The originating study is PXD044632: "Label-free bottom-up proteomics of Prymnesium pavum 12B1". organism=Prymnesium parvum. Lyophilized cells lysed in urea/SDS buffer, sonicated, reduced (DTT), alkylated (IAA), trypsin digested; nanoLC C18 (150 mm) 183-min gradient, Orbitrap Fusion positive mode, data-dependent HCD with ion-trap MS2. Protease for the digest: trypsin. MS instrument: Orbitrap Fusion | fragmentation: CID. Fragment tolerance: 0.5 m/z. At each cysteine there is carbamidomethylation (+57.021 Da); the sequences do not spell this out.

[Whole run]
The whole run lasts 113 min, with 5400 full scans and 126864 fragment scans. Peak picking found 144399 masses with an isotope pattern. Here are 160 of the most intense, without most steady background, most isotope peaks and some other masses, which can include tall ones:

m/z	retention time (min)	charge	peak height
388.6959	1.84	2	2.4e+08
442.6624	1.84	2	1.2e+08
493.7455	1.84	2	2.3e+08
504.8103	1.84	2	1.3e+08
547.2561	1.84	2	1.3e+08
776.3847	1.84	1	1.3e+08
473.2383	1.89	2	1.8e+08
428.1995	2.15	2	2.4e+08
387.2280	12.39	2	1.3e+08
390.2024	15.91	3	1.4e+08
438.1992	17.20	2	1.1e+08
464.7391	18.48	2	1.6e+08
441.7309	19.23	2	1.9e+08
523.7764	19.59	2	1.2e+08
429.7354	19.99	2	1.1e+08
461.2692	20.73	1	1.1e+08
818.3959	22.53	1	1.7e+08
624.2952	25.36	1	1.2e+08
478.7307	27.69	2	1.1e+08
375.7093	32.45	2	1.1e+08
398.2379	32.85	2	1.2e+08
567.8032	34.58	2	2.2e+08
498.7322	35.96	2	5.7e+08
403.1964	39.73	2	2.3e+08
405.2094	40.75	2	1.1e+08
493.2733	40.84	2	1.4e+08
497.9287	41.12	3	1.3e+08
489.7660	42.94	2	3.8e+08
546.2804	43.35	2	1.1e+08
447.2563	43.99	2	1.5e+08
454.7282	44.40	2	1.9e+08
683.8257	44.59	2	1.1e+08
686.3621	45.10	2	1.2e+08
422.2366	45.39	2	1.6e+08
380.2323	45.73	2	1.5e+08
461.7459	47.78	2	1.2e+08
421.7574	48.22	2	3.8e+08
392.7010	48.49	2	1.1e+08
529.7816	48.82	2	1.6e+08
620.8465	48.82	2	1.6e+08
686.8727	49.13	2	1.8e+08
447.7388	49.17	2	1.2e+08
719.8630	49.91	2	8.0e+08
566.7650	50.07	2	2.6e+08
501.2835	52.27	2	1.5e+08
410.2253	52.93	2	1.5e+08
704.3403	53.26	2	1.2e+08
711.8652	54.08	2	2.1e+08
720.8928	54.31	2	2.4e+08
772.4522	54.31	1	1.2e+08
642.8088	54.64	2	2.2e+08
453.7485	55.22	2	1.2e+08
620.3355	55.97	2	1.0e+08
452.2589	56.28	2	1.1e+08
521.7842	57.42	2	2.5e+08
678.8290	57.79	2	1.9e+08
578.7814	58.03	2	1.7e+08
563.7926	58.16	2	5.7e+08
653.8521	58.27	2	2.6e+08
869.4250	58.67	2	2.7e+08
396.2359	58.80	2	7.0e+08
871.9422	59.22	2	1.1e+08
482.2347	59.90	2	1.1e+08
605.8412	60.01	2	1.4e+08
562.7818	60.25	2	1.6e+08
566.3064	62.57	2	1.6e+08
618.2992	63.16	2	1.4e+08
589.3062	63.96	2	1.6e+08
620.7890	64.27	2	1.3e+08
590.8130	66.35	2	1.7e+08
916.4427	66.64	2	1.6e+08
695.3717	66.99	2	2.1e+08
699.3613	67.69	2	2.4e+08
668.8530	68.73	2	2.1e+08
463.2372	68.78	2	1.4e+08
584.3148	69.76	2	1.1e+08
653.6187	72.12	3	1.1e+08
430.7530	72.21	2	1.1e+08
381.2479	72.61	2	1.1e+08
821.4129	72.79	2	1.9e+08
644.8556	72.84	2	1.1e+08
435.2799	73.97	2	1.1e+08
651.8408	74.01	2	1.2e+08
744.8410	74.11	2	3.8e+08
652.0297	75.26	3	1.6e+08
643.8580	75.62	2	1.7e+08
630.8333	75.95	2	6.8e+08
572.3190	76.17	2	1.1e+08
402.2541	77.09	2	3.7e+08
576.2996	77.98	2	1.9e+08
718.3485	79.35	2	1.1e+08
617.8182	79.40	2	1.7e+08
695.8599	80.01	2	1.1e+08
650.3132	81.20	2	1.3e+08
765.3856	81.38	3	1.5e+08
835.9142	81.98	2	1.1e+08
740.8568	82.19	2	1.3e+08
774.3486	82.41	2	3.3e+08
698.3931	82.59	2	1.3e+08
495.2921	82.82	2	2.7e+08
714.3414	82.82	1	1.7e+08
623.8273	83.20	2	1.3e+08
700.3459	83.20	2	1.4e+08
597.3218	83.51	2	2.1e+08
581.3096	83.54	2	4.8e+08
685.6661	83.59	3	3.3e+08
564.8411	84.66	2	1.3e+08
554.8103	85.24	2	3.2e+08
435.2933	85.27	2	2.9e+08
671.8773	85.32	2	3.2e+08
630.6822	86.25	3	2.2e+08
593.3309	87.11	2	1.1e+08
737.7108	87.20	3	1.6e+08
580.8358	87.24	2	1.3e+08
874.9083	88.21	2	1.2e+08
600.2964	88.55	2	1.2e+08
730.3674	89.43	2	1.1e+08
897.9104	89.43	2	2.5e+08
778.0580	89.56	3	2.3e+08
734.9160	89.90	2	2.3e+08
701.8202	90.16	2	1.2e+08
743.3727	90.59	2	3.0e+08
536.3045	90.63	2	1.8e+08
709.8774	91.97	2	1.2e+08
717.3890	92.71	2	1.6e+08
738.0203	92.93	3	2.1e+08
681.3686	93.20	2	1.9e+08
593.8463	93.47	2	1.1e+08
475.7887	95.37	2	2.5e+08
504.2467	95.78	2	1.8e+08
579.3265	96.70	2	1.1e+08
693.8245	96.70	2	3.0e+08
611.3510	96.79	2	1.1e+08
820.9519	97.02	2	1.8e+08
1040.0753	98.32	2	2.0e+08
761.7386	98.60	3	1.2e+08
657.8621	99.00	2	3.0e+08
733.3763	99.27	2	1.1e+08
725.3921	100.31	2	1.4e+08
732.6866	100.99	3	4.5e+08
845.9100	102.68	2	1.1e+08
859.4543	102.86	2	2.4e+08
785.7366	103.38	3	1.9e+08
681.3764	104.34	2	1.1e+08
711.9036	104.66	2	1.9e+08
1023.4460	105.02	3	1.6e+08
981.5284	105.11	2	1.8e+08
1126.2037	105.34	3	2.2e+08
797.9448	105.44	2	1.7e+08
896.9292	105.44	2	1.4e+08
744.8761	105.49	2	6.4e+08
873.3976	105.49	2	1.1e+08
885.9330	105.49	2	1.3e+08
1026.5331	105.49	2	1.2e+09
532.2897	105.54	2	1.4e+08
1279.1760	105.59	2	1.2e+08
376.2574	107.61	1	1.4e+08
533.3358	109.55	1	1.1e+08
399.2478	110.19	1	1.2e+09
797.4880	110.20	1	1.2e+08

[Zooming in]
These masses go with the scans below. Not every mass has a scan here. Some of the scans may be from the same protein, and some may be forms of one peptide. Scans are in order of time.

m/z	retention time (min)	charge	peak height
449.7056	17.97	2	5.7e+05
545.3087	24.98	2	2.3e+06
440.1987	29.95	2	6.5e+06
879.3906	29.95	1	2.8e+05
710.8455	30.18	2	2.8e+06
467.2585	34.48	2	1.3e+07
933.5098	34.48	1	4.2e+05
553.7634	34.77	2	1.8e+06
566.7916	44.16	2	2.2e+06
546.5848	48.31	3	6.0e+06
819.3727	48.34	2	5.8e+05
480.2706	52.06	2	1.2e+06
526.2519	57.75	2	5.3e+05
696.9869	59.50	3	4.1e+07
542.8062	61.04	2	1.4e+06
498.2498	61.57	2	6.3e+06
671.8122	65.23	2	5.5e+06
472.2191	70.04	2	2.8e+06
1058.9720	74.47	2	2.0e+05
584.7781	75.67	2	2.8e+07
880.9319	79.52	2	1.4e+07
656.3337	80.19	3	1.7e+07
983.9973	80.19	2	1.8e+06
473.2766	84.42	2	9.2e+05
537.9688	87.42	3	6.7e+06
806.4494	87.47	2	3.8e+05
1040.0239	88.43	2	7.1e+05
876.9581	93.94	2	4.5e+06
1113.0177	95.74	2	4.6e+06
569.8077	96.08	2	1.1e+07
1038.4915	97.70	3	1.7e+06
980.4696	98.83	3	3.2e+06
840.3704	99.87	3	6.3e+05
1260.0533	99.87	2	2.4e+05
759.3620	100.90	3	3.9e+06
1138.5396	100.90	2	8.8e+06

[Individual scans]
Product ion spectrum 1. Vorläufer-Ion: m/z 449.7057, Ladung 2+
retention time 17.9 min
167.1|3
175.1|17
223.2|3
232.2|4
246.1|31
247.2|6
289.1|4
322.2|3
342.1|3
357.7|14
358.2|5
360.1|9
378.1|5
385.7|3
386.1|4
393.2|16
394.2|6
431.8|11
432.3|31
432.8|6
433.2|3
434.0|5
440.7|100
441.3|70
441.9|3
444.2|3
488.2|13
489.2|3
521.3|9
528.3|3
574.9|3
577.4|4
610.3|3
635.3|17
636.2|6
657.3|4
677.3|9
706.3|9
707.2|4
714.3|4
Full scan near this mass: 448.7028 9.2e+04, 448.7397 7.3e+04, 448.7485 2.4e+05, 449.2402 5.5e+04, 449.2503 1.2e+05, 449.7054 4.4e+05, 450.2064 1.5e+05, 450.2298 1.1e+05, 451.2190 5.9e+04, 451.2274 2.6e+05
ID: ETM(+15.99)QFAR [strong, 95%]
Protein: EF-hand domain-containing protein (AB1Y20_013672, A0AB34IHZ3)
Fragment matches: 175.1 = y1 | 246.1 = y2 | 393.2 = y3 | 521.3 = y4 | 378.1 = b3 | 360.1 = b3-H2O | 488.2 = b4-H2O | 635.3 = b5-H2O | 706.3 = b6-H2O | 440.7 = parent-H2O 2+

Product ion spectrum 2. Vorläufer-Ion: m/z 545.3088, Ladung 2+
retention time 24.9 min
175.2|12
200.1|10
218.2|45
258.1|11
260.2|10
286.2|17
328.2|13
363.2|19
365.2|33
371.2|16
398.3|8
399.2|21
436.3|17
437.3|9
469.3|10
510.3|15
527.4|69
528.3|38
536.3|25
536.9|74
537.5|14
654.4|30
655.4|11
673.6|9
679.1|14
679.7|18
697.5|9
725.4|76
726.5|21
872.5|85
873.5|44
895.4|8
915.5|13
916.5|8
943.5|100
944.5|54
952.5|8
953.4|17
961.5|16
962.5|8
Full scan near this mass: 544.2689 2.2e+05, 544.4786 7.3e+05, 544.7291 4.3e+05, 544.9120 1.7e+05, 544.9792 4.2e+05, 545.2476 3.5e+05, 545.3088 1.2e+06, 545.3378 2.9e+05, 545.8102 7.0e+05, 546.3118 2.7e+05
ID: RLQAGQAFAK [very strong, 99%]
Protein: EF-hand domain-containing protein (AB1Y20_013672, A0AB34IHZ3)
Fragment matches: 218.2 = y2 | 365.2 = y3 | 436.3 = y4 | 398.3 = b3 | 469.3 = b4 | 654.4 = b6 | 725.4 = b7 | 872.5 = b8 | 943.5 = b9 | 200.1 = y2-H2O | 697.5 = a7 | 915.5 = a9 or y9-H2O | 536.3 = parent-H2O 2+ | 655.4 = b6 isotope | 726.5 = b7 isotope | 873.5 = b8 isotope | 944.5 = b9 isotope

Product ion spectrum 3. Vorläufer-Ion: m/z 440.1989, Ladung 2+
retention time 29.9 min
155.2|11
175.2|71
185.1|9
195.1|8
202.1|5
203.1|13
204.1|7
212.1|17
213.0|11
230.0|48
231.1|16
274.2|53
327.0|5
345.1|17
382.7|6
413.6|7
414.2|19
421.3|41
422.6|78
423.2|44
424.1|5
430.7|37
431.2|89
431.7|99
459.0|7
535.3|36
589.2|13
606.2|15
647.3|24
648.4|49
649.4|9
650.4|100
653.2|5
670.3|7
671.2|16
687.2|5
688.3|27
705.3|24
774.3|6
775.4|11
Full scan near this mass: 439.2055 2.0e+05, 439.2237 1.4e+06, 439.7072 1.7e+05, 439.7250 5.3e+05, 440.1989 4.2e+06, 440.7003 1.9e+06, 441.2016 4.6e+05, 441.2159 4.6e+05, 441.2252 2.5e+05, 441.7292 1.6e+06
ID: DNDNFVR [very strong, 99%]
Protein: EF-hand domain-containing protein (AB1Y20_013672, A0AB34IHZ3)
Fragment matches: 175.2 = y1 | 274.2 = y2 | 421.3 = y3 | 535.3 = y4 | 650.4 = y5 | 382.7 = y6 2+ | 230.0 = b2 | 345.1 = b3 | 459.0 = b4 | 606.2 = b5 | 705.3 = b6 | 212.1 = b2-H2O | 327.0 = b3-H2O | 589.2 = b5-NH3 | 687.2 = b6-H2O | 688.3 = b6-NH3 | 202.1 = a2 | 431.7 = parent-H2O 2+

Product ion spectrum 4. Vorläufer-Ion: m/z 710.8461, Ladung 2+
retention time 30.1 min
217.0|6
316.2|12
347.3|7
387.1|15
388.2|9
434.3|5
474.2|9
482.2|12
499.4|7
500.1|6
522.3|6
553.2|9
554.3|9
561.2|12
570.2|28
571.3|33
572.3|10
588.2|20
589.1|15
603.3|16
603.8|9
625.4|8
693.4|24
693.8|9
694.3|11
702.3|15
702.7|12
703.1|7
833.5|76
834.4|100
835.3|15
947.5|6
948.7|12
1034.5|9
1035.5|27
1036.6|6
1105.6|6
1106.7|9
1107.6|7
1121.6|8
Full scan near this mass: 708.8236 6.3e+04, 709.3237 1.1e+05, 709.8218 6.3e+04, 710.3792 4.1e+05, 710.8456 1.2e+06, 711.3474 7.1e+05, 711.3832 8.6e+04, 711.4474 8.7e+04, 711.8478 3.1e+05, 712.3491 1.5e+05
ID: SEVASNPGGTSSLSK [very strong, 99%]
Protein: Phospholipid/glycerol acyltransferase domain-containing protein (AB1Y20_007355, A0AB34IXA8)
Fragment matches: 347.3 = y3 | 434.3 = y4 | 833.5 = y9 | 947.5 = y10 | 1034.5 = y11 | 1105.6 = y12 | 553.2 = y12 2+ | 217.0 = b2 | 316.2 = b3 | 387.1 = b4 | 474.2 = b5 | 588.2 = b6 | 570.2 = b6-H2O | 571.3 = b6-NH3 | 572.3 = b6-NH3 isotope

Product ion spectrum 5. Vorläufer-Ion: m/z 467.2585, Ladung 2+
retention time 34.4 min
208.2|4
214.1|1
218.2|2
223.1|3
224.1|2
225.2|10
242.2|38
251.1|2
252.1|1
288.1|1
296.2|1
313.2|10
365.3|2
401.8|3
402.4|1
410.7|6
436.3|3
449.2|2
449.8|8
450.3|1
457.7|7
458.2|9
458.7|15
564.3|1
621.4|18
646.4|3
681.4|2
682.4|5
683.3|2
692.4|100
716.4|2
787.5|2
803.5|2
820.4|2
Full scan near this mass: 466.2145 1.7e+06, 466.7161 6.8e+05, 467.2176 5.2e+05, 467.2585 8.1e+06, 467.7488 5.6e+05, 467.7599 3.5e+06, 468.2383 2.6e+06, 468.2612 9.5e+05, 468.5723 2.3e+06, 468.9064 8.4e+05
Against scan 2, the neutral mass is about 156.10 Da lighter. Recurring here: scan 2's y2, y3 and y4. Shifted by that mass: that scan's b3 to 242.2 (b2 here), b4 to 313.2 (b3 here), b8 to 716.4 (b7 here), b9 to 787.5 (b8 here).
ID: LQAGQAFAK [very strong, 99%]
Protein: EF-hand domain-containing protein (AB1Y20_013672, A0AB34IHZ3)
Fragment matches: 218.2 = y2 | 365.3 = y3 | 436.3 = y4 | 621.4 = y6 | 692.4 = y7 | 410.7 = y8 2+ | 242.2 = b2 | 313.2 = b3 | 716.4 = b7 | 787.5 = b8 | 225.2 = b2-NH3 | 458.2 = parent-H2O 2+

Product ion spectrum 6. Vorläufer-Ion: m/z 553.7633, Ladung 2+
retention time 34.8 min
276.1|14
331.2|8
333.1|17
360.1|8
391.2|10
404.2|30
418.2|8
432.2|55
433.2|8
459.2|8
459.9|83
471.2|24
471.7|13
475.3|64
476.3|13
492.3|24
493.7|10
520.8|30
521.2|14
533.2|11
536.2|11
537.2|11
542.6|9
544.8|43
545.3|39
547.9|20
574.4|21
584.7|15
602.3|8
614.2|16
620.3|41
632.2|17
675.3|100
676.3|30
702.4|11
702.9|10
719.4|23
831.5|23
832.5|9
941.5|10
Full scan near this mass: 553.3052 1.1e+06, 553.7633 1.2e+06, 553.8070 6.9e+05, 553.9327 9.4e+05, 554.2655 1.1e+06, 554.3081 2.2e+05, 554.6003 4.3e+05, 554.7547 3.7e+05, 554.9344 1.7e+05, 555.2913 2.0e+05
ID: no reliable match

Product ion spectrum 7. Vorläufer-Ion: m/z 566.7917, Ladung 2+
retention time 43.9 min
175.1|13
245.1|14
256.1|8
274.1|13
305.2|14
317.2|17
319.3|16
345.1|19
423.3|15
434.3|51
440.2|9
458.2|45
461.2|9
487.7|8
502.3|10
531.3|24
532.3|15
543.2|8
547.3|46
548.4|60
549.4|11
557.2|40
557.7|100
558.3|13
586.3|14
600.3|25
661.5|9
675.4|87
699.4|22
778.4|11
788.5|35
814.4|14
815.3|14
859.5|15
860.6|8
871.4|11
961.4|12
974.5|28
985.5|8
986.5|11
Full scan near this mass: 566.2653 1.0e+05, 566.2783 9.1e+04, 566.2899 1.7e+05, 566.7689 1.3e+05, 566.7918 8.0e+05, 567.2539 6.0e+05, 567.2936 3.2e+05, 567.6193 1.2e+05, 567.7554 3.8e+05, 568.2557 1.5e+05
ID: ASDALQIDTAK [very strong, 99%]
Protein: Mechanosensitive ion channel protein (AB1Y20_013528, A0AB34IHJ9)
Fragment matches: 319.3 = y3 | 434.3 = y4 | 547.3 = y5 | 675.4 = y6 | 788.5 = y7 | 859.5 = y8 | 974.5 = y9 | 487.7 = y9 2+ | 531.3 = y10 2+ | 274.1 = b3 | 345.1 = b4 | 458.2 = b5 | 586.3 = b6 | 699.4 = b7 | 814.4 = b8 | 986.5 = b10 | 256.1 = b3-H2O | 440.2 = b5-H2O | 317.2 = a4 | 557.7 = parent-H2O 2+ | 860.6 = y8 isotope

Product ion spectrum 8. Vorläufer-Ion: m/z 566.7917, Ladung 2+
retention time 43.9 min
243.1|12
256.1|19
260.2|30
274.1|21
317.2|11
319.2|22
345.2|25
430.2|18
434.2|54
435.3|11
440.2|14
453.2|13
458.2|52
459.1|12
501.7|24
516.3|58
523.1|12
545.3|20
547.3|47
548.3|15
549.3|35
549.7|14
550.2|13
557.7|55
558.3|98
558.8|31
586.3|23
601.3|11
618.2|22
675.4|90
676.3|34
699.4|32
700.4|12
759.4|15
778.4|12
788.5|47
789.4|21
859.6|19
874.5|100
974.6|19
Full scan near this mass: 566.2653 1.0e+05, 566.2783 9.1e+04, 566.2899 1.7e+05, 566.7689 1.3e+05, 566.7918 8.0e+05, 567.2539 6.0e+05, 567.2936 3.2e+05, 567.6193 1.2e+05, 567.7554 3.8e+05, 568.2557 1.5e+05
Same precursor as scan 7 and at about the same time. Shared peaks include scan 7's b7, y3, y4, y5, y6, y7, y8 and y9.
ID: ASDALQIDTAK [very strong, 99%]
Protein: Mechanosensitive ion channel protein (AB1Y20_013528, A0AB34IHJ9)
Fragment matches: 319.2 = y3 | 434.2 = y4 | 547.3 = y5 | 675.4 = y6 | 788.5 = y7 | 859.6 = y8 | 974.6 = y9 | 274.1 = b3 | 345.2 = b4 | 458.2 = b5 | 586.3 = b6 | 699.4 = b7 | 256.1 = b3-H2O | 440.2 = b5-H2O | 317.2 = a4 | 430.2 = a5 or y8 2+ | 557.7 = parent-H2O 2+ | 435.3 = y4 isotope | 459.1 = b5 isotope | 548.3 = y5 isotope | 676.3 = y6 isotope | 700.4 = b7 isotope | 789.4 = y7 isotope

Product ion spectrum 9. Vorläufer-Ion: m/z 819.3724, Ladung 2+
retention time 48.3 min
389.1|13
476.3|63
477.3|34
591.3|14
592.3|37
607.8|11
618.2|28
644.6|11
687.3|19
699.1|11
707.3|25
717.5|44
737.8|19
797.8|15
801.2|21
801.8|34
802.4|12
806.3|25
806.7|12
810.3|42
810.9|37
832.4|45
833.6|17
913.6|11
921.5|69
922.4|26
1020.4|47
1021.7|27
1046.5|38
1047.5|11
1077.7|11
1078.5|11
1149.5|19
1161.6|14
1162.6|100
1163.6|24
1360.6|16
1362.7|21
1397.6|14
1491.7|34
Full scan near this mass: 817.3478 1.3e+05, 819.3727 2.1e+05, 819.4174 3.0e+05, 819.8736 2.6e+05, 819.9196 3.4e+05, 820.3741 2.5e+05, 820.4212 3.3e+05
ID: YTSHEVTIDDAQMK [very strong, 99%]
Protein: EF-hand domain-containing protein (AB1Y20_013672, A0AB34IHZ3)
Fragment matches: 477.3 = y4 | 592.3 = y5 | 707.3 = y6 | 921.5 = y8 | 1020.4 = y9 | 1149.5 = y10 | 687.3 = y12 2+ | 618.2 = b5 | 717.5 = b6 | 1046.5 = b9 | 1161.6 = b10 | 1360.6 = b12 | 1491.7 = b13 | 913.6 = b8-H2O | 810.3 = parent-H2O 2+ | 922.4 = y8 isotope | 1047.5 = b9 isotope

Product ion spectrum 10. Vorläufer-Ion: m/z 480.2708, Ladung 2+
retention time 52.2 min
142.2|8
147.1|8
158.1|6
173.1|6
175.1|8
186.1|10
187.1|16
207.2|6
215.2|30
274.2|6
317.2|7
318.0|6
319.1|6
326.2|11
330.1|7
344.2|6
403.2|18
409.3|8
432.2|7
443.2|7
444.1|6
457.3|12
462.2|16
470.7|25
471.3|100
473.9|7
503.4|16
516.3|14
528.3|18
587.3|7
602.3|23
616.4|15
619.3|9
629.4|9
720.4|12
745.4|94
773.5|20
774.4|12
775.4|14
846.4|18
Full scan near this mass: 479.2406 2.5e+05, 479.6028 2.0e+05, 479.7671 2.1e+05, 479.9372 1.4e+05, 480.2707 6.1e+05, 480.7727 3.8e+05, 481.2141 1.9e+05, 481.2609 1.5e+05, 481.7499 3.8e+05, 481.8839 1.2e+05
ID: ITELADGIK [very strong, 99%]
Protein: Mechanosensitive ion channel protein (AB1Y20_013528, A0AB34IHJ9)
Fragment matches: 147.1 = y1 | 317.2 = y3 | 432.2 = y4 | 503.4 = y5 | 616.4 = y6 | 745.4 = y7 | 846.4 = y8 | 215.2 = b2 | 344.2 = b3 | 457.3 = b4 | 528.3 = b5 | 326.2 = b3-H2O | 187.1 = a2 | 471.3 = parent-H2O 2+

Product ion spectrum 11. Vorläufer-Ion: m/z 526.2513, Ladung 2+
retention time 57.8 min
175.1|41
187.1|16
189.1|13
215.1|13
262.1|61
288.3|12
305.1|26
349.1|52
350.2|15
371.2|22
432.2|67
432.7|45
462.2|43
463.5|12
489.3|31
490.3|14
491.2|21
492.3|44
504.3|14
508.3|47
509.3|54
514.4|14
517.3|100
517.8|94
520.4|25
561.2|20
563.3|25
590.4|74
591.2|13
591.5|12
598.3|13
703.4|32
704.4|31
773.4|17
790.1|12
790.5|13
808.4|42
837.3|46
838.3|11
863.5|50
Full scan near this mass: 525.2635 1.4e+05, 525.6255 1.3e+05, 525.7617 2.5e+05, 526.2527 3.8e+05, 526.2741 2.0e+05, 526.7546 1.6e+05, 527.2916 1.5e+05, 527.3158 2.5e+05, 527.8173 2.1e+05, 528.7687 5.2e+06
ID: GMCITNLSR [very strong, 99%]
Protein: Mechanosensitive ion channel protein (AB1Y20_013528, A0AB34IHJ9)
Fragment matches: 175.1 = y1 | 262.1 = y2 | 489.3 = y4 | 590.4 = y5 | 703.4 = y6 | 863.5 = y7 | 432.2 = y7 2+ | 189.1 = b2 | 349.1 = b3 | 462.2 = b4 | 563.3 = b5 | 790.5 = b7 | 773.4 = b7-NH3 | 517.3 = parent-H2O 2+ | 350.2 = b3 isotope | 591.2 = y5 isotope

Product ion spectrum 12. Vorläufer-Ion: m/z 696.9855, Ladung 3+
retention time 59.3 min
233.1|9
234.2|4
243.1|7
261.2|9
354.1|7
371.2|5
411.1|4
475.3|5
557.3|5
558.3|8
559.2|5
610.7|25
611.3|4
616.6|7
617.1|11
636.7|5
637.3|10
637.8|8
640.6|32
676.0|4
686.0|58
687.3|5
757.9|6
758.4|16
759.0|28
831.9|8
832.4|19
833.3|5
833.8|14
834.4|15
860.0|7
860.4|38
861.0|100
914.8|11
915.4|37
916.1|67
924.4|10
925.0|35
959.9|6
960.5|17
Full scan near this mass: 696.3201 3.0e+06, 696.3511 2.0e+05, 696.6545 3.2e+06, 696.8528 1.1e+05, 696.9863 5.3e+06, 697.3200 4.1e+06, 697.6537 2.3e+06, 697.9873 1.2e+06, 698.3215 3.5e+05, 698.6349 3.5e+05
ID: GNAQGFEICTVNHADGGSVR [strong, 90%]
Protein: EF-hand domain-containing protein (AB1Y20_013672, A0AB34IHZ3)
Fragment matches: 475.3 = y5 | 636.7 = y12 2+ | 757.9 = y14 2+ | 831.9 = y15 2+ | 860.0 = y16 2+ | 924.4 = y17 2+ | 243.1 = b3 | 371.2 = b4 | 914.8 = y17-H2O 2+ | 354.1 = b4-NH3 | 411.1 = b5-NH3 | 558.3 = b6-NH3 | 687.3 = b7-NH3 | 960.5 = b9-NH3

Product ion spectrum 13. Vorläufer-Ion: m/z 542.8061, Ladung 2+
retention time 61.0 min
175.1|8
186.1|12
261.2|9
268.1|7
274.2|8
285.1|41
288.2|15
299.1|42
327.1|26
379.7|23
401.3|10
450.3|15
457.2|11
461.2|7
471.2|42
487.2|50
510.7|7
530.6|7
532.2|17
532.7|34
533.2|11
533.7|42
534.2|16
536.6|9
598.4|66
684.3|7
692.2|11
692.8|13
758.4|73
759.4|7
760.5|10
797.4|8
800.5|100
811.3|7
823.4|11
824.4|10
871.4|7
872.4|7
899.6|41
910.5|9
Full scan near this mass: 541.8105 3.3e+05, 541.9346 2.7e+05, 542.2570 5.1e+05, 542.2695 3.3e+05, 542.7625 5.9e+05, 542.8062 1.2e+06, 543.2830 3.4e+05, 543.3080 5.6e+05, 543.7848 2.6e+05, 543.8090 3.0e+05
ID: NAVGENVLLR [very strong, 99%]
Protein: Mechanosensitive ion channel protein (AB1Y20_013528, A0AB34IHJ9)
Fragment matches: 175.1 = y1 | 288.2 = y2 | 401.3 = y3 | 800.5 = y7 | 899.6 = y8 | 450.3 = y8 2+ | 186.1 = b2 | 285.1 = b3 | 471.2 = b5 | 684.3 = b7 | 797.4 = b8 | 910.5 = b9 | 268.1 = b3-NH3 | 533.7 = parent-H2O 2+

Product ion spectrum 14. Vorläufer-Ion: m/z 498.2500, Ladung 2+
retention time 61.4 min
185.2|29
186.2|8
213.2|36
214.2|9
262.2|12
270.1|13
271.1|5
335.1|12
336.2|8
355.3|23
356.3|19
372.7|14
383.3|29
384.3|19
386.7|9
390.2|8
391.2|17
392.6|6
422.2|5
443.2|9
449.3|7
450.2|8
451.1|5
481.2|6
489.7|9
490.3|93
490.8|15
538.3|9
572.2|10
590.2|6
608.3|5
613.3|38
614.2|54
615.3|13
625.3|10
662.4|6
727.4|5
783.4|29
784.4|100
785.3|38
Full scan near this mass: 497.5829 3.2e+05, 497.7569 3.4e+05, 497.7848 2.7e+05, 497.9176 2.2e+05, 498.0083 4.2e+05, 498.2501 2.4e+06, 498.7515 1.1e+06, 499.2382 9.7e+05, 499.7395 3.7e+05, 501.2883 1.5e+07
ID: VLGIYDCR [very strong, 99%]
Protein: EF-hand domain-containing protein (AB1Y20_013672, A0AB34IHZ3)
Fragment matches: 335.1 = y2 | 450.2 = y3 | 613.3 = y4 | 783.4 = y6 | 213.2 = b2 | 270.1 = b3 | 383.3 = b4 | 185.2 = a2

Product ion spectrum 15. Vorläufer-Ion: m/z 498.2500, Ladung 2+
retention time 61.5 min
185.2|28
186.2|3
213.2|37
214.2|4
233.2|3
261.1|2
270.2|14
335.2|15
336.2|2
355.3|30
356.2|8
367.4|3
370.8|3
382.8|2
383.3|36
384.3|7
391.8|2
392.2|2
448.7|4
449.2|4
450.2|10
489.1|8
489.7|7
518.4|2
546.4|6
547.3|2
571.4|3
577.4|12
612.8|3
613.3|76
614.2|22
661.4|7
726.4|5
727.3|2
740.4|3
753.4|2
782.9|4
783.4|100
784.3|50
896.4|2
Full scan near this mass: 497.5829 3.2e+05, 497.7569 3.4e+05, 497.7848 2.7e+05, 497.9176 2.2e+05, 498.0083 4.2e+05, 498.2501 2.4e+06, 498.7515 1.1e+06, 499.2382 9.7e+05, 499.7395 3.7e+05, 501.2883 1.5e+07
Same precursor as scan 14 and at about the same time. Shared peaks include scan 14's b2, b3, b4, y2, y3, y4 and y6.
ID: VLGIYDCR [very strong, 99%]
Protein: EF-hand domain-containing protein (AB1Y20_013672, A0AB34IHZ3)
Fragment matches: 335.2 = y2 | 450.2 = y3 | 613.3 = y4 | 726.4 = y5 | 783.4 = y6 | 392.2 = y6 2+ | 896.4 = y7 | 448.7 = y7 2+ | 213.2 = b2 | 270.2 = b3 | 383.3 = b4 | 546.4 = b5 | 661.4 = b6 | 185.2 = a2 | 518.4 = a5 | 384.3 = b4 isotope | 547.3 = b5 isotope | 614.2 = y4 isotope | 727.3 = y5 isotope | 784.3 = y6 isotope

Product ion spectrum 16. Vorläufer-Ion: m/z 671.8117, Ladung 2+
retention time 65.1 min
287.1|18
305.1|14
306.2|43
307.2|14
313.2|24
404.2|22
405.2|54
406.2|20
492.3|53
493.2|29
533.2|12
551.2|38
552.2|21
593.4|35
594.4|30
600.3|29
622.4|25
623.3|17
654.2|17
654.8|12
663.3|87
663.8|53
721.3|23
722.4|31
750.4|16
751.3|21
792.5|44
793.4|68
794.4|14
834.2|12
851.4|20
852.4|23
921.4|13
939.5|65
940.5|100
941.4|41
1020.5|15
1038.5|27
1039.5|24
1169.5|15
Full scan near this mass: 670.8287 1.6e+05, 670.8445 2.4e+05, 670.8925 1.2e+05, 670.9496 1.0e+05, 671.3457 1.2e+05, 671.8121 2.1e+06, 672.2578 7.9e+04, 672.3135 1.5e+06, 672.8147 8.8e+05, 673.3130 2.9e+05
ID: GSCVFAQTSVMR [very strong, 99%]
Protein: EF-hand domain-containing protein (AB1Y20_013672, A0AB34IHZ3)
Fragment matches: 306.2 = y2 | 405.2 = y3 | 492.3 = y4 | 593.4 = y5 | 721.3 = y6 | 792.5 = y7 | 939.5 = y8 | 1038.5 = y9 | 305.1 = b3 | 404.2 = b4 | 551.2 = b5 | 622.4 = b6 | 750.4 = b7 | 851.4 = b8 | 287.1 = b3-H2O | 533.2 = b5-H2O | 921.4 = b9-NH3 | 1020.5 = b10-NH3 | 663.3 = parent-H2O 2+ | 663.8 = parent-NH3 2+ | 406.2 = y3 isotope

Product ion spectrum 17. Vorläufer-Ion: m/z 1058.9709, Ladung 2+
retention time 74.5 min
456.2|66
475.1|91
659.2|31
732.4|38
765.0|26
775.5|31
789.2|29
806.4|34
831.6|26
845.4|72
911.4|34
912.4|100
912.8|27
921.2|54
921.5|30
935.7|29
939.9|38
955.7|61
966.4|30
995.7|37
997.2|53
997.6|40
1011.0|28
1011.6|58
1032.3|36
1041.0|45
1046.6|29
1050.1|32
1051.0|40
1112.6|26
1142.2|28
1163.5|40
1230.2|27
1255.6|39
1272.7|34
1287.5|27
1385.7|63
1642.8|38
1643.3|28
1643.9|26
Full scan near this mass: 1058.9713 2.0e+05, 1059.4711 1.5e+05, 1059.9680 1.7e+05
ID: (+27.99)-GNAQGFEICTVNHADGGSVR [weak, 40%]
Protein: EF-hand domain-containing protein (AB1Y20_013672, A0AB34IHZ3), if the peptide is right
Fragment matches: 475.1 = y5 | 912.4 = y9 | 1011.6 = y10 | 1112.6 = y11 | 1272.7 = y12 | 1385.7 = y13 | 831.6 = y15 2+ | 456.2 = b5 | 732.4 = b7 | 845.4 = b8 | 1642.8 = b15 | 1050.1 = parent-H2O 2+

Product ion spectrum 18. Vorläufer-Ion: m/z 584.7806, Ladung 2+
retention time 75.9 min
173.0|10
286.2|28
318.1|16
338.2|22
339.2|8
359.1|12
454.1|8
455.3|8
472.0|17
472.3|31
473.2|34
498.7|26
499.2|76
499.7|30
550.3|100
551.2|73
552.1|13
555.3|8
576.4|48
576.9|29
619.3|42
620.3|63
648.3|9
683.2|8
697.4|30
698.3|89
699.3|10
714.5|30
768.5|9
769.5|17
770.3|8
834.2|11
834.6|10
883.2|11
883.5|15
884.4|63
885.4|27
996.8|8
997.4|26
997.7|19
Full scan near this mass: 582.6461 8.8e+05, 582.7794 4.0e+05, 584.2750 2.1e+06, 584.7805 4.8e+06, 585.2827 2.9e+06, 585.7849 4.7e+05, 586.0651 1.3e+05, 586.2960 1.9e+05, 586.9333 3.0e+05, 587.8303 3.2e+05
ID: TAIDAFPDYR [very strong, 99%]
Protein: V-type proton ATPase subunit (AB1Y20_019006, A0AB34JRY3)
Fragment matches: 338.2 = y2 | 550.3 = y4 | 697.4 = y5 | 768.5 = y6 | 883.5 = y7 | 499.2 = y8 2+ | 173.0 = b2 | 286.2 = b3 | 472.3 = b5 | 619.3 = b6 | 698.3 = b7-H2O | 699.3 = b7-H2O isotope

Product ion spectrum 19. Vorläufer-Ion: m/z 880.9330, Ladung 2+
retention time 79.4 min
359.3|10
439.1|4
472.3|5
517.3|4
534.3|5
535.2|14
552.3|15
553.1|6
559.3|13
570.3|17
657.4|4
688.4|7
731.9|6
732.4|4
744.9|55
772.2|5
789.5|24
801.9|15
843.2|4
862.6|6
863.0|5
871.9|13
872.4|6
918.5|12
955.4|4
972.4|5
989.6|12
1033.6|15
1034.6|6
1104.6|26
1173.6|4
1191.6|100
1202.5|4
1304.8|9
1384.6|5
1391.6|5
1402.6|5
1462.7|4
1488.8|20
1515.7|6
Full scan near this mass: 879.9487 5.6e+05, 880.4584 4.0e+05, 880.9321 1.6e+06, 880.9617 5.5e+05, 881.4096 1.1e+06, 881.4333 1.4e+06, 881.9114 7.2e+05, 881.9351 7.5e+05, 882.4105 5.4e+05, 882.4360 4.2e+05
ID: ASNPSISDAETESILAR [very strong, 99%]
Protein: EF-hand domain-containing protein (AB1Y20_013672, A0AB34IHZ3)
Fragment matches: 359.3 = y3 | 472.3 = y4 | 559.3 = y5 | 688.4 = y6 | 789.5 = y7 | 918.5 = y8 | 989.6 = y9 | 1104.6 = y10 | 1191.6 = y11 | 1304.8 = y12 | 1488.8 = y14 | 744.9 = y14 2+ | 801.9 = y15 2+ | 570.3 = b6 | 657.4 = b7 | 772.2 = b8 | 972.4 = b10 | 1202.5 = b12 | 1402.6 = b14 | 1515.7 = b15 | 1173.6 = y11-H2O | 439.1 = b5-H2O | 552.3 = b6-H2O | 955.4 = b10-NH3 | 1384.6 = b14-H2O | 871.9 = parent-H2O 2+ | 553.1 = b6-H2O isotope

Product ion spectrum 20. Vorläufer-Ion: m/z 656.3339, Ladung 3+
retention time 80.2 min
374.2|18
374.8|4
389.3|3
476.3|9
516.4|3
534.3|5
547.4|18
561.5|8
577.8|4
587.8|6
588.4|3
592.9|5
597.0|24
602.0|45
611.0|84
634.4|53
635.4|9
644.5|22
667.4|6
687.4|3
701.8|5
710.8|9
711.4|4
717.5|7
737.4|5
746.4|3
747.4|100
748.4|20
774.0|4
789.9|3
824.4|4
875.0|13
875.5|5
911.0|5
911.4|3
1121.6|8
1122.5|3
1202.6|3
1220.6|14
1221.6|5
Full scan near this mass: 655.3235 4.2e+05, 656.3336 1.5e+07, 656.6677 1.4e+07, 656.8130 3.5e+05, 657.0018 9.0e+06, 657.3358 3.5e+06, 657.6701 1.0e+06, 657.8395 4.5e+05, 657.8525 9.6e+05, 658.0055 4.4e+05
ID: AFTTIDKDGDGVISASELK [very strong, 99%]
Protein: EF-hand domain-containing protein (AB1Y20_013672, A0AB34IHZ3)
Fragment matches: 389.3 = y3 | 476.3 = y4 | 547.4 = y5 | 634.4 = y6 | 747.4 = y7 | 374.2 = y7 2+ | 717.5 = y14 2+ | 774.0 = y15 2+ | 824.4 = y16 2+ | 875.0 = y17 2+ | 534.3 = b5 | 1121.6 = b11 | 561.5 = b11 2+ | 1220.6 = b12 | 611.0 = b12 2+ | 667.4 = b13 2+ | 710.8 = b14 2+ | 746.4 = b15 2+ | 789.9 = b16 2+ | 911.0 = b18 2+ | 1202.6 = b12-H2O | 602.0 = b12-H2O 2+ | 737.4 = b15-H2O 2+ | 635.4 = y6 isotope | 748.4 = y7 isotope | 1122.5 = b11 isotope | 1221.6 = b12 isotope

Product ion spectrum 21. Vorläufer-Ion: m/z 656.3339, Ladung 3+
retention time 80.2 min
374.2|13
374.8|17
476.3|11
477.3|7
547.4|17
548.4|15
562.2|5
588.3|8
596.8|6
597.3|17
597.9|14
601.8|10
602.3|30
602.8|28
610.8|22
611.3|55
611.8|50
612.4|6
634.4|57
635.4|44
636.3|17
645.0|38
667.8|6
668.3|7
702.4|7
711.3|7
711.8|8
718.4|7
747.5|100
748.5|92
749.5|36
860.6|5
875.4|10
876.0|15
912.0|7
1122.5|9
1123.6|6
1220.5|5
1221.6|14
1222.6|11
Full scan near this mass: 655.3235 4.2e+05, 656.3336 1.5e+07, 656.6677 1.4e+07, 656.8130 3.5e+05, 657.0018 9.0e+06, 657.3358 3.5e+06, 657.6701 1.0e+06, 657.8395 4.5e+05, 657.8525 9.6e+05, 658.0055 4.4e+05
Same precursor as scan 20 and at about the same time. The peaks in common include scan 20's b12 2+, b13 2+, b14 2+, y4, y5, y6, y7 and y7 2+.
ID: AFTTIDKDGDGVISASELK [strong, 90%]
Protein: EF-hand domain-containing protein (AB1Y20_013672, A0AB34IHZ3)
Fragment matches: 476.3 = y4 | 547.4 = y5 | 634.4 = y6 | 747.5 = y7 | 374.2 = y7 2+ | 1220.5 = b12 | 610.8 = b12 2+ | 667.8 = b13 2+ | 711.3 = b14 2+ | 601.8 = b12-H2O 2+ | 875.4 = b8-NH3 or y17 2+

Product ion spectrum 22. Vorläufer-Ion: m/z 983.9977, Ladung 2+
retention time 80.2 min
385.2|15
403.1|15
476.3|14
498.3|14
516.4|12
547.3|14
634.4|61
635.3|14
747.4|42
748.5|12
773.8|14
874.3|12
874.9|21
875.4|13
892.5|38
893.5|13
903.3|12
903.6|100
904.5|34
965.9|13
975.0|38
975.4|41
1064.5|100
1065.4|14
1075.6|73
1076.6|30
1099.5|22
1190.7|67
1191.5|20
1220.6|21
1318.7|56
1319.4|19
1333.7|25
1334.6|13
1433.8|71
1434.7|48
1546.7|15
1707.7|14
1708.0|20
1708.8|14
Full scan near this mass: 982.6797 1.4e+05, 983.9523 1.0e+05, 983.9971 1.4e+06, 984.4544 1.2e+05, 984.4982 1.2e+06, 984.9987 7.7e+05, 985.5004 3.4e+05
The same neutral mass as scan 20, in a different charge state and at about the same time. The peaks in common include scan 20's b12, y4, y5, y6, y7, y15 2+ and y17 2+.
ID: AFTTIDKDGDGVISASELK [very strong, 99%]
Protein: EF-hand domain-containing protein (AB1Y20_013672, A0AB34IHZ3)
Fragment matches: 476.3 = y4 | 547.3 = y5 | 634.4 = y6 | 747.4 = y7 | 903.6 = y9 | 1075.6 = y11 | 1190.7 = y12 | 1318.7 = y13 | 1433.8 = y14 | 773.8 = y15 2+ | 874.9 = y17 2+ | 892.5 = b8 | 1064.5 = b10 | 1220.6 = b12 | 1333.7 = b13 | 1708.0 = b17 | 403.1 = b4-H2O | 516.4 = b5-H2O | 874.3 = b8-H2O | 875.4 = b8-NH3 | 975.4 = parent-H2O 2+ | 635.3 = y6 isotope | 748.5 = y7 isotope | 893.5 = b8 isotope | 904.5 = y9 isotope | 1065.4 = b10 isotope | 1076.6 = y11 isotope | 1191.5 = y12 isotope | 1334.6 = b13 isotope | 1434.7 = y14 isotope

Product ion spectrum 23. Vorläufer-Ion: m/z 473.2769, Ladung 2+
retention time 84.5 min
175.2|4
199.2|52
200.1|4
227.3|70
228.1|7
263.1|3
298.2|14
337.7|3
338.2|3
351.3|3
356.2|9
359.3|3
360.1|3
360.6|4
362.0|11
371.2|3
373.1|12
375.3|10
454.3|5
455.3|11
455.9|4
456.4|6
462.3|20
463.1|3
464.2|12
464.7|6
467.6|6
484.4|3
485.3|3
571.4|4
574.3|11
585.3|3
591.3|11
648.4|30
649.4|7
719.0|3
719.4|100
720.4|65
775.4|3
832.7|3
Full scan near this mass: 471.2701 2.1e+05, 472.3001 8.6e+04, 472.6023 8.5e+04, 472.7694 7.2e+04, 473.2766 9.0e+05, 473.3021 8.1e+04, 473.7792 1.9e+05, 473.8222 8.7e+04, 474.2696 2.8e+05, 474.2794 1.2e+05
ID: LLAWSSLR [very strong, 99%]
Protein: Mechanosensitive ion channel protein (AB1Y20_013528, A0AB34IHJ9)
Fragment matches: 175.2 = y1 | 375.3 = y3 | 462.3 = y4 | 648.4 = y5 | 719.4 = y6 | 227.3 = b2 | 298.2 = b3 | 484.4 = b4 | 571.4 = b5 | 199.2 = a2 | 464.2 = parent-H2O 2+ | 463.1 = y4 isotope | 649.4 = y5 isotope

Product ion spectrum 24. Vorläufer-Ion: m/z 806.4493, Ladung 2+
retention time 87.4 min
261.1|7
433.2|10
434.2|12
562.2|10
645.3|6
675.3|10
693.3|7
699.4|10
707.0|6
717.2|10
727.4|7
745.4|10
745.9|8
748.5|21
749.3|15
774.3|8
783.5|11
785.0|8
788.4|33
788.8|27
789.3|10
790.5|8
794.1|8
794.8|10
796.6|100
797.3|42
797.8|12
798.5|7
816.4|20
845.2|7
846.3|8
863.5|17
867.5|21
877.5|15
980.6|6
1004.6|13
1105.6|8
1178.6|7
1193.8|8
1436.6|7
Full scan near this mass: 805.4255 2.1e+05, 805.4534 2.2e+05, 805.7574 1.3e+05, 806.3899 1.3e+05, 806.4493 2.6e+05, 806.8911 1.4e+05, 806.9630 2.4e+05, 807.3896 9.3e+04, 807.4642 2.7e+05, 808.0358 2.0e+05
ID: IFVFTHAPPIGSGLR [very strong, 99%]
Protein: EF-hand domain-containing protein (AB1Y20_013672, A0AB34IHZ3)
Fragment matches: 699.4 = y7 | 796.6 = y8 | 867.5 = y9 | 434.2 = y9 2+ | 1004.6 = y10 | 1105.6 = y11 | 261.1 = b2 | 745.4 = b6 | 816.4 = b7 | 562.2 = b10 2+ | 727.4 = b6-H2O | 788.4 = a7

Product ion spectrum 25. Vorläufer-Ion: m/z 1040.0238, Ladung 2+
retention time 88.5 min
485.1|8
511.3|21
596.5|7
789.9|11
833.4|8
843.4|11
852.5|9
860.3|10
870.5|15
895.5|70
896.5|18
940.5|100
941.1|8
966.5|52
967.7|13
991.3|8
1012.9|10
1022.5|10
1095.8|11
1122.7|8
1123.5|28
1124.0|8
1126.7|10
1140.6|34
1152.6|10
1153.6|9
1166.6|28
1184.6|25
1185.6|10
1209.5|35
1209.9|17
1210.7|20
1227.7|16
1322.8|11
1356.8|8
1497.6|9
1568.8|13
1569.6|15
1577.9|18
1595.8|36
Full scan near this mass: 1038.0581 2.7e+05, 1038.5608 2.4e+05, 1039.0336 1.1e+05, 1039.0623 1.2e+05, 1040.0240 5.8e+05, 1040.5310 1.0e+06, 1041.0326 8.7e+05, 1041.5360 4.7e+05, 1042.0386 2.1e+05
ID: VESVSPSALGWAPSEAPAAPR [strong, 90%]
Protein: Mechanosensitive ion channel protein (AB1Y20_013528, A0AB34IHJ9)
Fragment matches: 511.3 = y5 | 895.5 = y9 | 966.5 = y10 | 1152.6 = y11 | 1209.5 = y12 | 1322.8 = y13 | 1577.9 = y16 | 870.5 = b9 | 1184.6 = b12 | 1497.6 = b15 | 1568.8 = b16 | 596.5 = y12-H2O 2+ | 485.1 = b5-NH3 | 852.5 = b9-H2O | 1166.6 = b12-H2O | 896.5 = y9 isotope | 967.7 = y10 isotope | 1185.6 = b12 isotope | 1569.6 = b16 isotope

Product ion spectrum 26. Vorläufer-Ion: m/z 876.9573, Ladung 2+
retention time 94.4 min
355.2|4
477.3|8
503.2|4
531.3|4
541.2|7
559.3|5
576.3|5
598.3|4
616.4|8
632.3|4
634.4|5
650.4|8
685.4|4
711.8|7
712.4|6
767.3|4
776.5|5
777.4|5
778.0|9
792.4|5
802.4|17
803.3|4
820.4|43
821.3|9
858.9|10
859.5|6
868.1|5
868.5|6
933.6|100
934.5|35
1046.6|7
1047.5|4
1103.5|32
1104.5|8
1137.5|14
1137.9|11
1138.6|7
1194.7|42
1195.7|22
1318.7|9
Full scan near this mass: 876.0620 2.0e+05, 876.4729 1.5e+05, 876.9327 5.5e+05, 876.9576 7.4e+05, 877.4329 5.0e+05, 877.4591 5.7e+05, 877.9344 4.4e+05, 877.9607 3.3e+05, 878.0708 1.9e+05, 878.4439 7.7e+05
ID: VVSSWGPYTSIVGTATK [strong, 90%]
Protein: EF-hand domain-containing protein (AB1Y20_013672, A0AB34IHZ3)
Fragment matches: 477.3 = y5 | 576.3 = y6 | 776.5 = y8 | 1137.5 = y11 | 1194.7 = y12 | 778.0 = y15 2+ | 559.3 = b5 | 616.4 = b6 | 859.5 = y9-H2O | 355.2 = b4-H2O | 541.2 = b5-H2O | 598.3 = b6-H2O | 1046.6 = b10-H2O | 531.3 = a5 | 685.4 = a7 | 868.1 = parent-H2O 2+ | 1195.7 = y12 isotope

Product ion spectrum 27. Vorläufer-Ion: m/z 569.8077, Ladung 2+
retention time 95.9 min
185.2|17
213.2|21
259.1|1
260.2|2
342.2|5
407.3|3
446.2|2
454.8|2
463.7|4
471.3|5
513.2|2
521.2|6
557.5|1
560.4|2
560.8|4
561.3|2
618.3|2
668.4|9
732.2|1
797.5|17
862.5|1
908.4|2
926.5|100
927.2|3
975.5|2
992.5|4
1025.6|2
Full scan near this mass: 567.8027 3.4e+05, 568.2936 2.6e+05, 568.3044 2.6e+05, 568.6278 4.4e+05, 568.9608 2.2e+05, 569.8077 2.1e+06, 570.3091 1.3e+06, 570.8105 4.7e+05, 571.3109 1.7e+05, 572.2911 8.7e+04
ID: LVEEFNFLK [very strong, 99%]
Protein: V-type proton ATPase subunit (AB1Y20_019006, A0AB34JRY3)
Fragment matches: 260.2 = y2 | 407.3 = y3 | 521.2 = y4 | 668.4 = y5 | 797.5 = y6 | 926.5 = y7 | 463.7 = y7 2+ | 1025.6 = y8 | 213.2 = b2 | 342.2 = b3 | 471.3 = b4 | 618.3 = b5 | 992.5 = b8 | 908.4 = y7-H2O | 454.8 = y7-H2O 2+ | 862.5 = b7-NH3 | 975.5 = b8-NH3 | 185.2 = a2 | 560.8 = parent-H2O 2+

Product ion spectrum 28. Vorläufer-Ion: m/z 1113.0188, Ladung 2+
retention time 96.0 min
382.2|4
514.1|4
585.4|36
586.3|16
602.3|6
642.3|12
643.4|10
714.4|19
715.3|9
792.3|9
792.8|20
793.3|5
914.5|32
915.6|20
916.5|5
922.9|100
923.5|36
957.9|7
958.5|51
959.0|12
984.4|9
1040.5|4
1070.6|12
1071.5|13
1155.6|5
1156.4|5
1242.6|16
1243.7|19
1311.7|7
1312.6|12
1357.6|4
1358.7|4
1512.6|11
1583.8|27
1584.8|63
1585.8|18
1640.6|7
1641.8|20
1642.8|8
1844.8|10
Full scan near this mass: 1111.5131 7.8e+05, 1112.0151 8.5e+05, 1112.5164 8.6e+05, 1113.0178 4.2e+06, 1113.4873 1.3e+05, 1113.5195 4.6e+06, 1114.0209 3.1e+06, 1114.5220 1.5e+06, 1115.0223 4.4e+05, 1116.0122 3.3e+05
ID: YFAPYPEDGDGVSIEPLNGGK [very strong, 99%]
Protein: EF-hand domain-containing protein (AB1Y20_013672, A0AB34IHZ3)
Fragment matches: 585.4 = y6 | 714.4 = y7 | 914.5 = y9 | 1070.6 = y11 | 1242.6 = y13 | 1357.6 = y14 | 1583.8 = y16 | 792.8 = y16 2+ | 922.9 = y18 2+ | 957.9 = y19 2+ | 382.2 = b3 | 642.3 = b5 | 1040.5 = b9 | 1155.6 = b10 | 1311.7 = b12 | 1640.6 = b15 | 586.3 = y6 isotope | 715.3 = y7 isotope | 915.6 = y9 isotope | 1358.7 = y14 isotope

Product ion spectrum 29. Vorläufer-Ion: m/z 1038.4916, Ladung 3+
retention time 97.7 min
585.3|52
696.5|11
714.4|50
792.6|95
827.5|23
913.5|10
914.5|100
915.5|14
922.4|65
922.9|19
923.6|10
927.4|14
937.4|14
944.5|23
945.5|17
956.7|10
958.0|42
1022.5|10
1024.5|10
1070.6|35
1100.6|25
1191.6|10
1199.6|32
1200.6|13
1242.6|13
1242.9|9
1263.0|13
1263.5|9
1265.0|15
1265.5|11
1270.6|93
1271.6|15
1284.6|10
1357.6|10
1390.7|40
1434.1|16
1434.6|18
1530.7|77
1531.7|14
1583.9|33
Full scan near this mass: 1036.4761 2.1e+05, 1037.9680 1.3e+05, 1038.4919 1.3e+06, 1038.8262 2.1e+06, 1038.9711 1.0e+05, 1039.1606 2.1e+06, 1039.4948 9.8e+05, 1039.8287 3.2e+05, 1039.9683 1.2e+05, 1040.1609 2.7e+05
Against scan 28, the neutral mass is about 888.43 Da heavier. The peaks in common include that scan's y7, y9, y11, y14, y16, y16 2+, y18 2+ and y19 2+. Shifted by that mass: that scan's b3 to 1270.6 (b12 here), b5 to 1530.7 (b14 here).
ID: VFSPSAGDKYFAPYPEDGDGVSIEPLNGGK [strong, 90%]
Protein: EF-hand domain-containing protein (AB1Y20_013672, A0AB34IHZ3)
Fragment matches: 585.3 = y6 | 714.4 = y7 | 827.5 = y8 | 914.5 = y9 | 1070.6 = y11 | 1357.6 = y14 | 1583.9 = y16 | 792.6 = y16 2+ | 922.4 = y18 2+ | 958.0 = y19 2+ | 1263.0 = y24 2+ | 1390.7 = y27 2+ | 1434.6 = y28 2+ | 1199.6 = b11 | 1270.6 = b12 | 1530.7 = b14 | 1100.6 = b21 2+ | 1265.0 = b24 2+ | 696.5 = y7-H2O | 913.5 = y18-H2O 2+ | 1191.6 = b23-H2O 2+ | 956.7 = y28 3+ or b18-NH3 2+ | 1022.5 = b19 2+ or y20-H2O 2+ | 1242.6 = y13 or a12 | 915.5 = y9 isotope | 1271.6 = b12 isotope | 1531.7 = b14 isotope

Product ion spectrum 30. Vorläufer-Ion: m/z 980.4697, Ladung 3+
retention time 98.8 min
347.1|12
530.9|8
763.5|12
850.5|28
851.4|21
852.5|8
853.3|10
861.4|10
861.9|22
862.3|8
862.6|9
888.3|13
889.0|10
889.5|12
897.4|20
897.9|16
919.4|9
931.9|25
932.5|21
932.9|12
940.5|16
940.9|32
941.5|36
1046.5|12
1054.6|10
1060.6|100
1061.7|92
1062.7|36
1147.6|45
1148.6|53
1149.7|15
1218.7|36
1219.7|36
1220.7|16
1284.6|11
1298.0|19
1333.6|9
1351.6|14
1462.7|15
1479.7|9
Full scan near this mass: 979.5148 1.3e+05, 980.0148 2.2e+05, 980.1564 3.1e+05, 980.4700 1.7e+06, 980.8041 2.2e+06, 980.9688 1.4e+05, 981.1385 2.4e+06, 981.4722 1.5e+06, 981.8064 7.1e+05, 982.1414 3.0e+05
ID: MHLASTDYGNFLQNEASPISTTTLAEK [strong, 90%]
Protein: V-type proton ATPase subunit (AB1Y20_019006, A0AB34JRY3)
Fragment matches: 347.1 = y3 | 763.5 = y7 | 850.5 = y8 | 1060.6 = y10 | 530.9 = y10 2+ | 1147.6 = y11 | 1218.7 = y12 | 919.4 = b8 | 861.4 = b15 2+ | 940.5 = b17 2+ | 1219.7 = b11-H2O | 1333.6 = b12-NH3 | 1220.7 = b11-H2O isotope

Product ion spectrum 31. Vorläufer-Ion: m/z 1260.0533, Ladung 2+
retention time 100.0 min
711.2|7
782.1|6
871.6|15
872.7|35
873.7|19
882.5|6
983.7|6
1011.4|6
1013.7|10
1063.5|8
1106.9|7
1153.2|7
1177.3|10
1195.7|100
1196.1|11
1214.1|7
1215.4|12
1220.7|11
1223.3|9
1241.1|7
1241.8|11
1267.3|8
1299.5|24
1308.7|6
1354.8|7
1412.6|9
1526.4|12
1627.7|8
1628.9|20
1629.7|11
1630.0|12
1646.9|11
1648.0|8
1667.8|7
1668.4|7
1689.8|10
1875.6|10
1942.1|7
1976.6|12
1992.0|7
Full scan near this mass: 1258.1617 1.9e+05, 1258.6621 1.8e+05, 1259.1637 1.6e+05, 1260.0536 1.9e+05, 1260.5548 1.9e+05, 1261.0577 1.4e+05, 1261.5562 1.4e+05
ID: SGILTATDYANLCQCESIEDMK [strong, 90%]
Protein: V-type proton ATPase subunit (AB1Y20_019006, A0AB34JRY3)
Fragment matches: 1011.4 = y8 | 1299.5 = y10 | 1412.6 = y11 | 1526.4 = y12 | 1875.6 = y15 | 1976.6 = y16 | 1220.7 = b12

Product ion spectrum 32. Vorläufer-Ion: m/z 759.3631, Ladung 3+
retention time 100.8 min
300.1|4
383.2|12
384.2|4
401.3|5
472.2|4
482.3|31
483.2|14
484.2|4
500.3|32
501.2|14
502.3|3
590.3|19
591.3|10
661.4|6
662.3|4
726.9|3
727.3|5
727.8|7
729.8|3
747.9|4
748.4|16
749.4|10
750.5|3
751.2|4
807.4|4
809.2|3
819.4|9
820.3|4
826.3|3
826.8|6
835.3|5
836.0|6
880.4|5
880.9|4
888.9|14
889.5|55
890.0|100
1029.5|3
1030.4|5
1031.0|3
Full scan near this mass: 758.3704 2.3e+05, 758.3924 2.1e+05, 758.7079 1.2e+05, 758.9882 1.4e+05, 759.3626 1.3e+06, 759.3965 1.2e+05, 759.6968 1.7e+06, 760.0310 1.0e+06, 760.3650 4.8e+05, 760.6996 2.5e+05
ID: AEVTVPVQSMNDWASAGSDLAK [strong, 90%]
Protein: EF-hand domain-containing protein (AB1Y20_013672, A0AB34IHZ3)
Fragment matches: 590.3 = y6 | 661.4 = y7 | 748.4 = y8 | 819.4 = y9 | 726.9 = y14 2+ | 888.9 = y17 2+ | 300.1 = b3 | 401.3 = b4 | 500.3 = b5 | 383.2 = b4-H2O | 482.3 = b5-H2O | 807.4 = b8-NH3 | 384.2 = b4-H2O isotope | 501.2 = b5 isotope | 591.3 = y6 isotope | 820.3 = y9 isotope

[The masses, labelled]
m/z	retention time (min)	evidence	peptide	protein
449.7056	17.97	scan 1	ETM(+15.99)QFAR	EF-hand domain-containing protein (A0AB34IHZ3)
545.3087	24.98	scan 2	RLQAGQAFAK	EF-hand domain-containing protein (A0AB34IHZ3)
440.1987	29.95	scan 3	DNDNFVR	EF-hand domain-containing protein (A0AB34IHZ3)
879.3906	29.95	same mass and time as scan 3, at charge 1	DNDNFVR	EF-hand domain-containing protein (A0AB34IHZ3)
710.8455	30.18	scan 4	SEVASNPGGTSSLSK	Phospholipid/glycerol acyltransferase domain-containing protein (A0AB34IXA8)
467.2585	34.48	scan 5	LQAGQAFAK	EF-hand domain-containing protein (A0AB34IHZ3)
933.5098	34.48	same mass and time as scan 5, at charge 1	LQAGQAFAK	EF-hand domain-containing protein (A0AB34IHZ3)
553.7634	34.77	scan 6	no label	-
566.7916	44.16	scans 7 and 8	ASDALQIDTAK	Mechanosensitive ion channel protein (A0AB34IHJ9)
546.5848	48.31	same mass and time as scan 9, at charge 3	YTSHEVTIDDAQMK	EF-hand domain-containing protein (A0AB34IHZ3)
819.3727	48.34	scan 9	YTSHEVTIDDAQMK	EF-hand domain-containing protein (A0AB34IHZ3)
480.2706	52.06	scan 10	ITELADGIK	Mechanosensitive ion channel protein (A0AB34IHJ9)
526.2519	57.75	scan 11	GMCITNLSR	Mechanosensitive ion channel protein (A0AB34IHJ9)
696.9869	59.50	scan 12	GNAQGFEICTVNHADGGSVR	EF-hand domain-containing protein (A0AB34IHZ3)
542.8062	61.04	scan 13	NAVGENVLLR	Mechanosensitive ion channel protein (A0AB34IHJ9)
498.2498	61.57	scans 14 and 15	VLGIYDCR	EF-hand domain-containing protein (A0AB34IHZ3)
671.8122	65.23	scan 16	GSCVFAQTSVMR	EF-hand domain-containing protein (A0AB34IHZ3)
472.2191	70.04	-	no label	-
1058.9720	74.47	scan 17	(+27.99)-GNAQGFEICTVNHADGGSVR (only a guess)	EF-hand domain-containing protein (A0AB34IHZ3), if the peptide is right
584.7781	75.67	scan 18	TAIDAFPDYR	V-type proton ATPase subunit (A0AB34JRY3)
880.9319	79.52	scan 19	ASNPSISDAETESILAR	EF-hand domain-containing protein (A0AB34IHZ3)
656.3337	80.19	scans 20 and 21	AFTTIDKDGDGVISASELK	EF-hand domain-containing protein (A0AB34IHZ3)
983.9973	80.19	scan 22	AFTTIDKDGDGVISASELK	EF-hand domain-containing protein (A0AB34IHZ3)
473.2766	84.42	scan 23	LLAWSSLR	Mechanosensitive ion channel protein (A0AB34IHJ9)
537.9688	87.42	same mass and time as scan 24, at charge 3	IFVFTHAPPIGSGLR	EF-hand domain-containing protein (A0AB34IHZ3)
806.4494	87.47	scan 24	IFVFTHAPPIGSGLR	EF-hand domain-containing protein (A0AB34IHZ3)
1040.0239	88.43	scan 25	VESVSPSALGWAPSEAPAAPR	Mechanosensitive ion channel protein (A0AB34IHJ9)
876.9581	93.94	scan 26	VVSSWGPYTSIVGTATK	EF-hand domain-containing protein (A0AB34IHZ3)
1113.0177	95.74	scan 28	YFAPYPEDGDGVSIEPLNGGK	EF-hand domain-containing protein (A0AB34IHZ3)
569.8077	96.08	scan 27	LVEEFNFLK	V-type proton ATPase subunit (A0AB34JRY3)
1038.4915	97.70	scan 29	VFSPSAGDKYFAPYPEDGDGVSIEPLNGGK	EF-hand domain-containing protein (A0AB34IHZ3)
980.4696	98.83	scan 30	MHLASTDYGNFLQNEASPISTTTLAEK	V-type proton ATPase subunit (A0AB34JRY3)
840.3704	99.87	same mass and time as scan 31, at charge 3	SGILTATDYANLCQCESIEDMK	V-type proton ATPase subunit (A0AB34JRY3)
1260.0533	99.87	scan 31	SGILTATDYANLCQCESIEDMK	V-type proton ATPase subunit (A0AB34JRY3)
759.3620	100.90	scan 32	AEVTVPVQSMNDWASAGSDLAK	EF-hand domain-containing protein (A0AB34IHZ3)
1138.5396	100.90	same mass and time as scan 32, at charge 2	AEVTVPVQSMNDWASAGSDLAK	EF-hand domain-containing protein (A0AB34IHZ3)

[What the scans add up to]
- Scans 1, 2, 3, 5, 9, 12, 14, 15, 16, 19, 20, 21, 22, 24, 26, 28, 29 and 32: 15 peptides of EF-hand domain-containing protein (AB1Y20_013672, A0AB34IHZ3). These scans cover residues 170-176, 197-210, 227-241, 308-319, 335-354, 380-416, 432-439, 538-547, 563-579, 589-629 and 634-650 of its 677 residues. Scan 17 may belong here too.
- Scans 7, 8, 10, 11, 13, 23 and 25: 6 peptides of Mechanosensitive ion channel protein (AB1Y20_013528, A0AB34IHJ9). These scans cover residues 315-335, 419-426, 432-441, 591-599, 620-628 and 667-677 of its 707 residues.
- Scans 18, 27, 30 and 31: 4 peptides of V-type proton ATPase subunit (AB1Y20_019006, A0AB34JRY3). These scans cover residues 20-68, 73-81 and 261-270 of its 348 residues.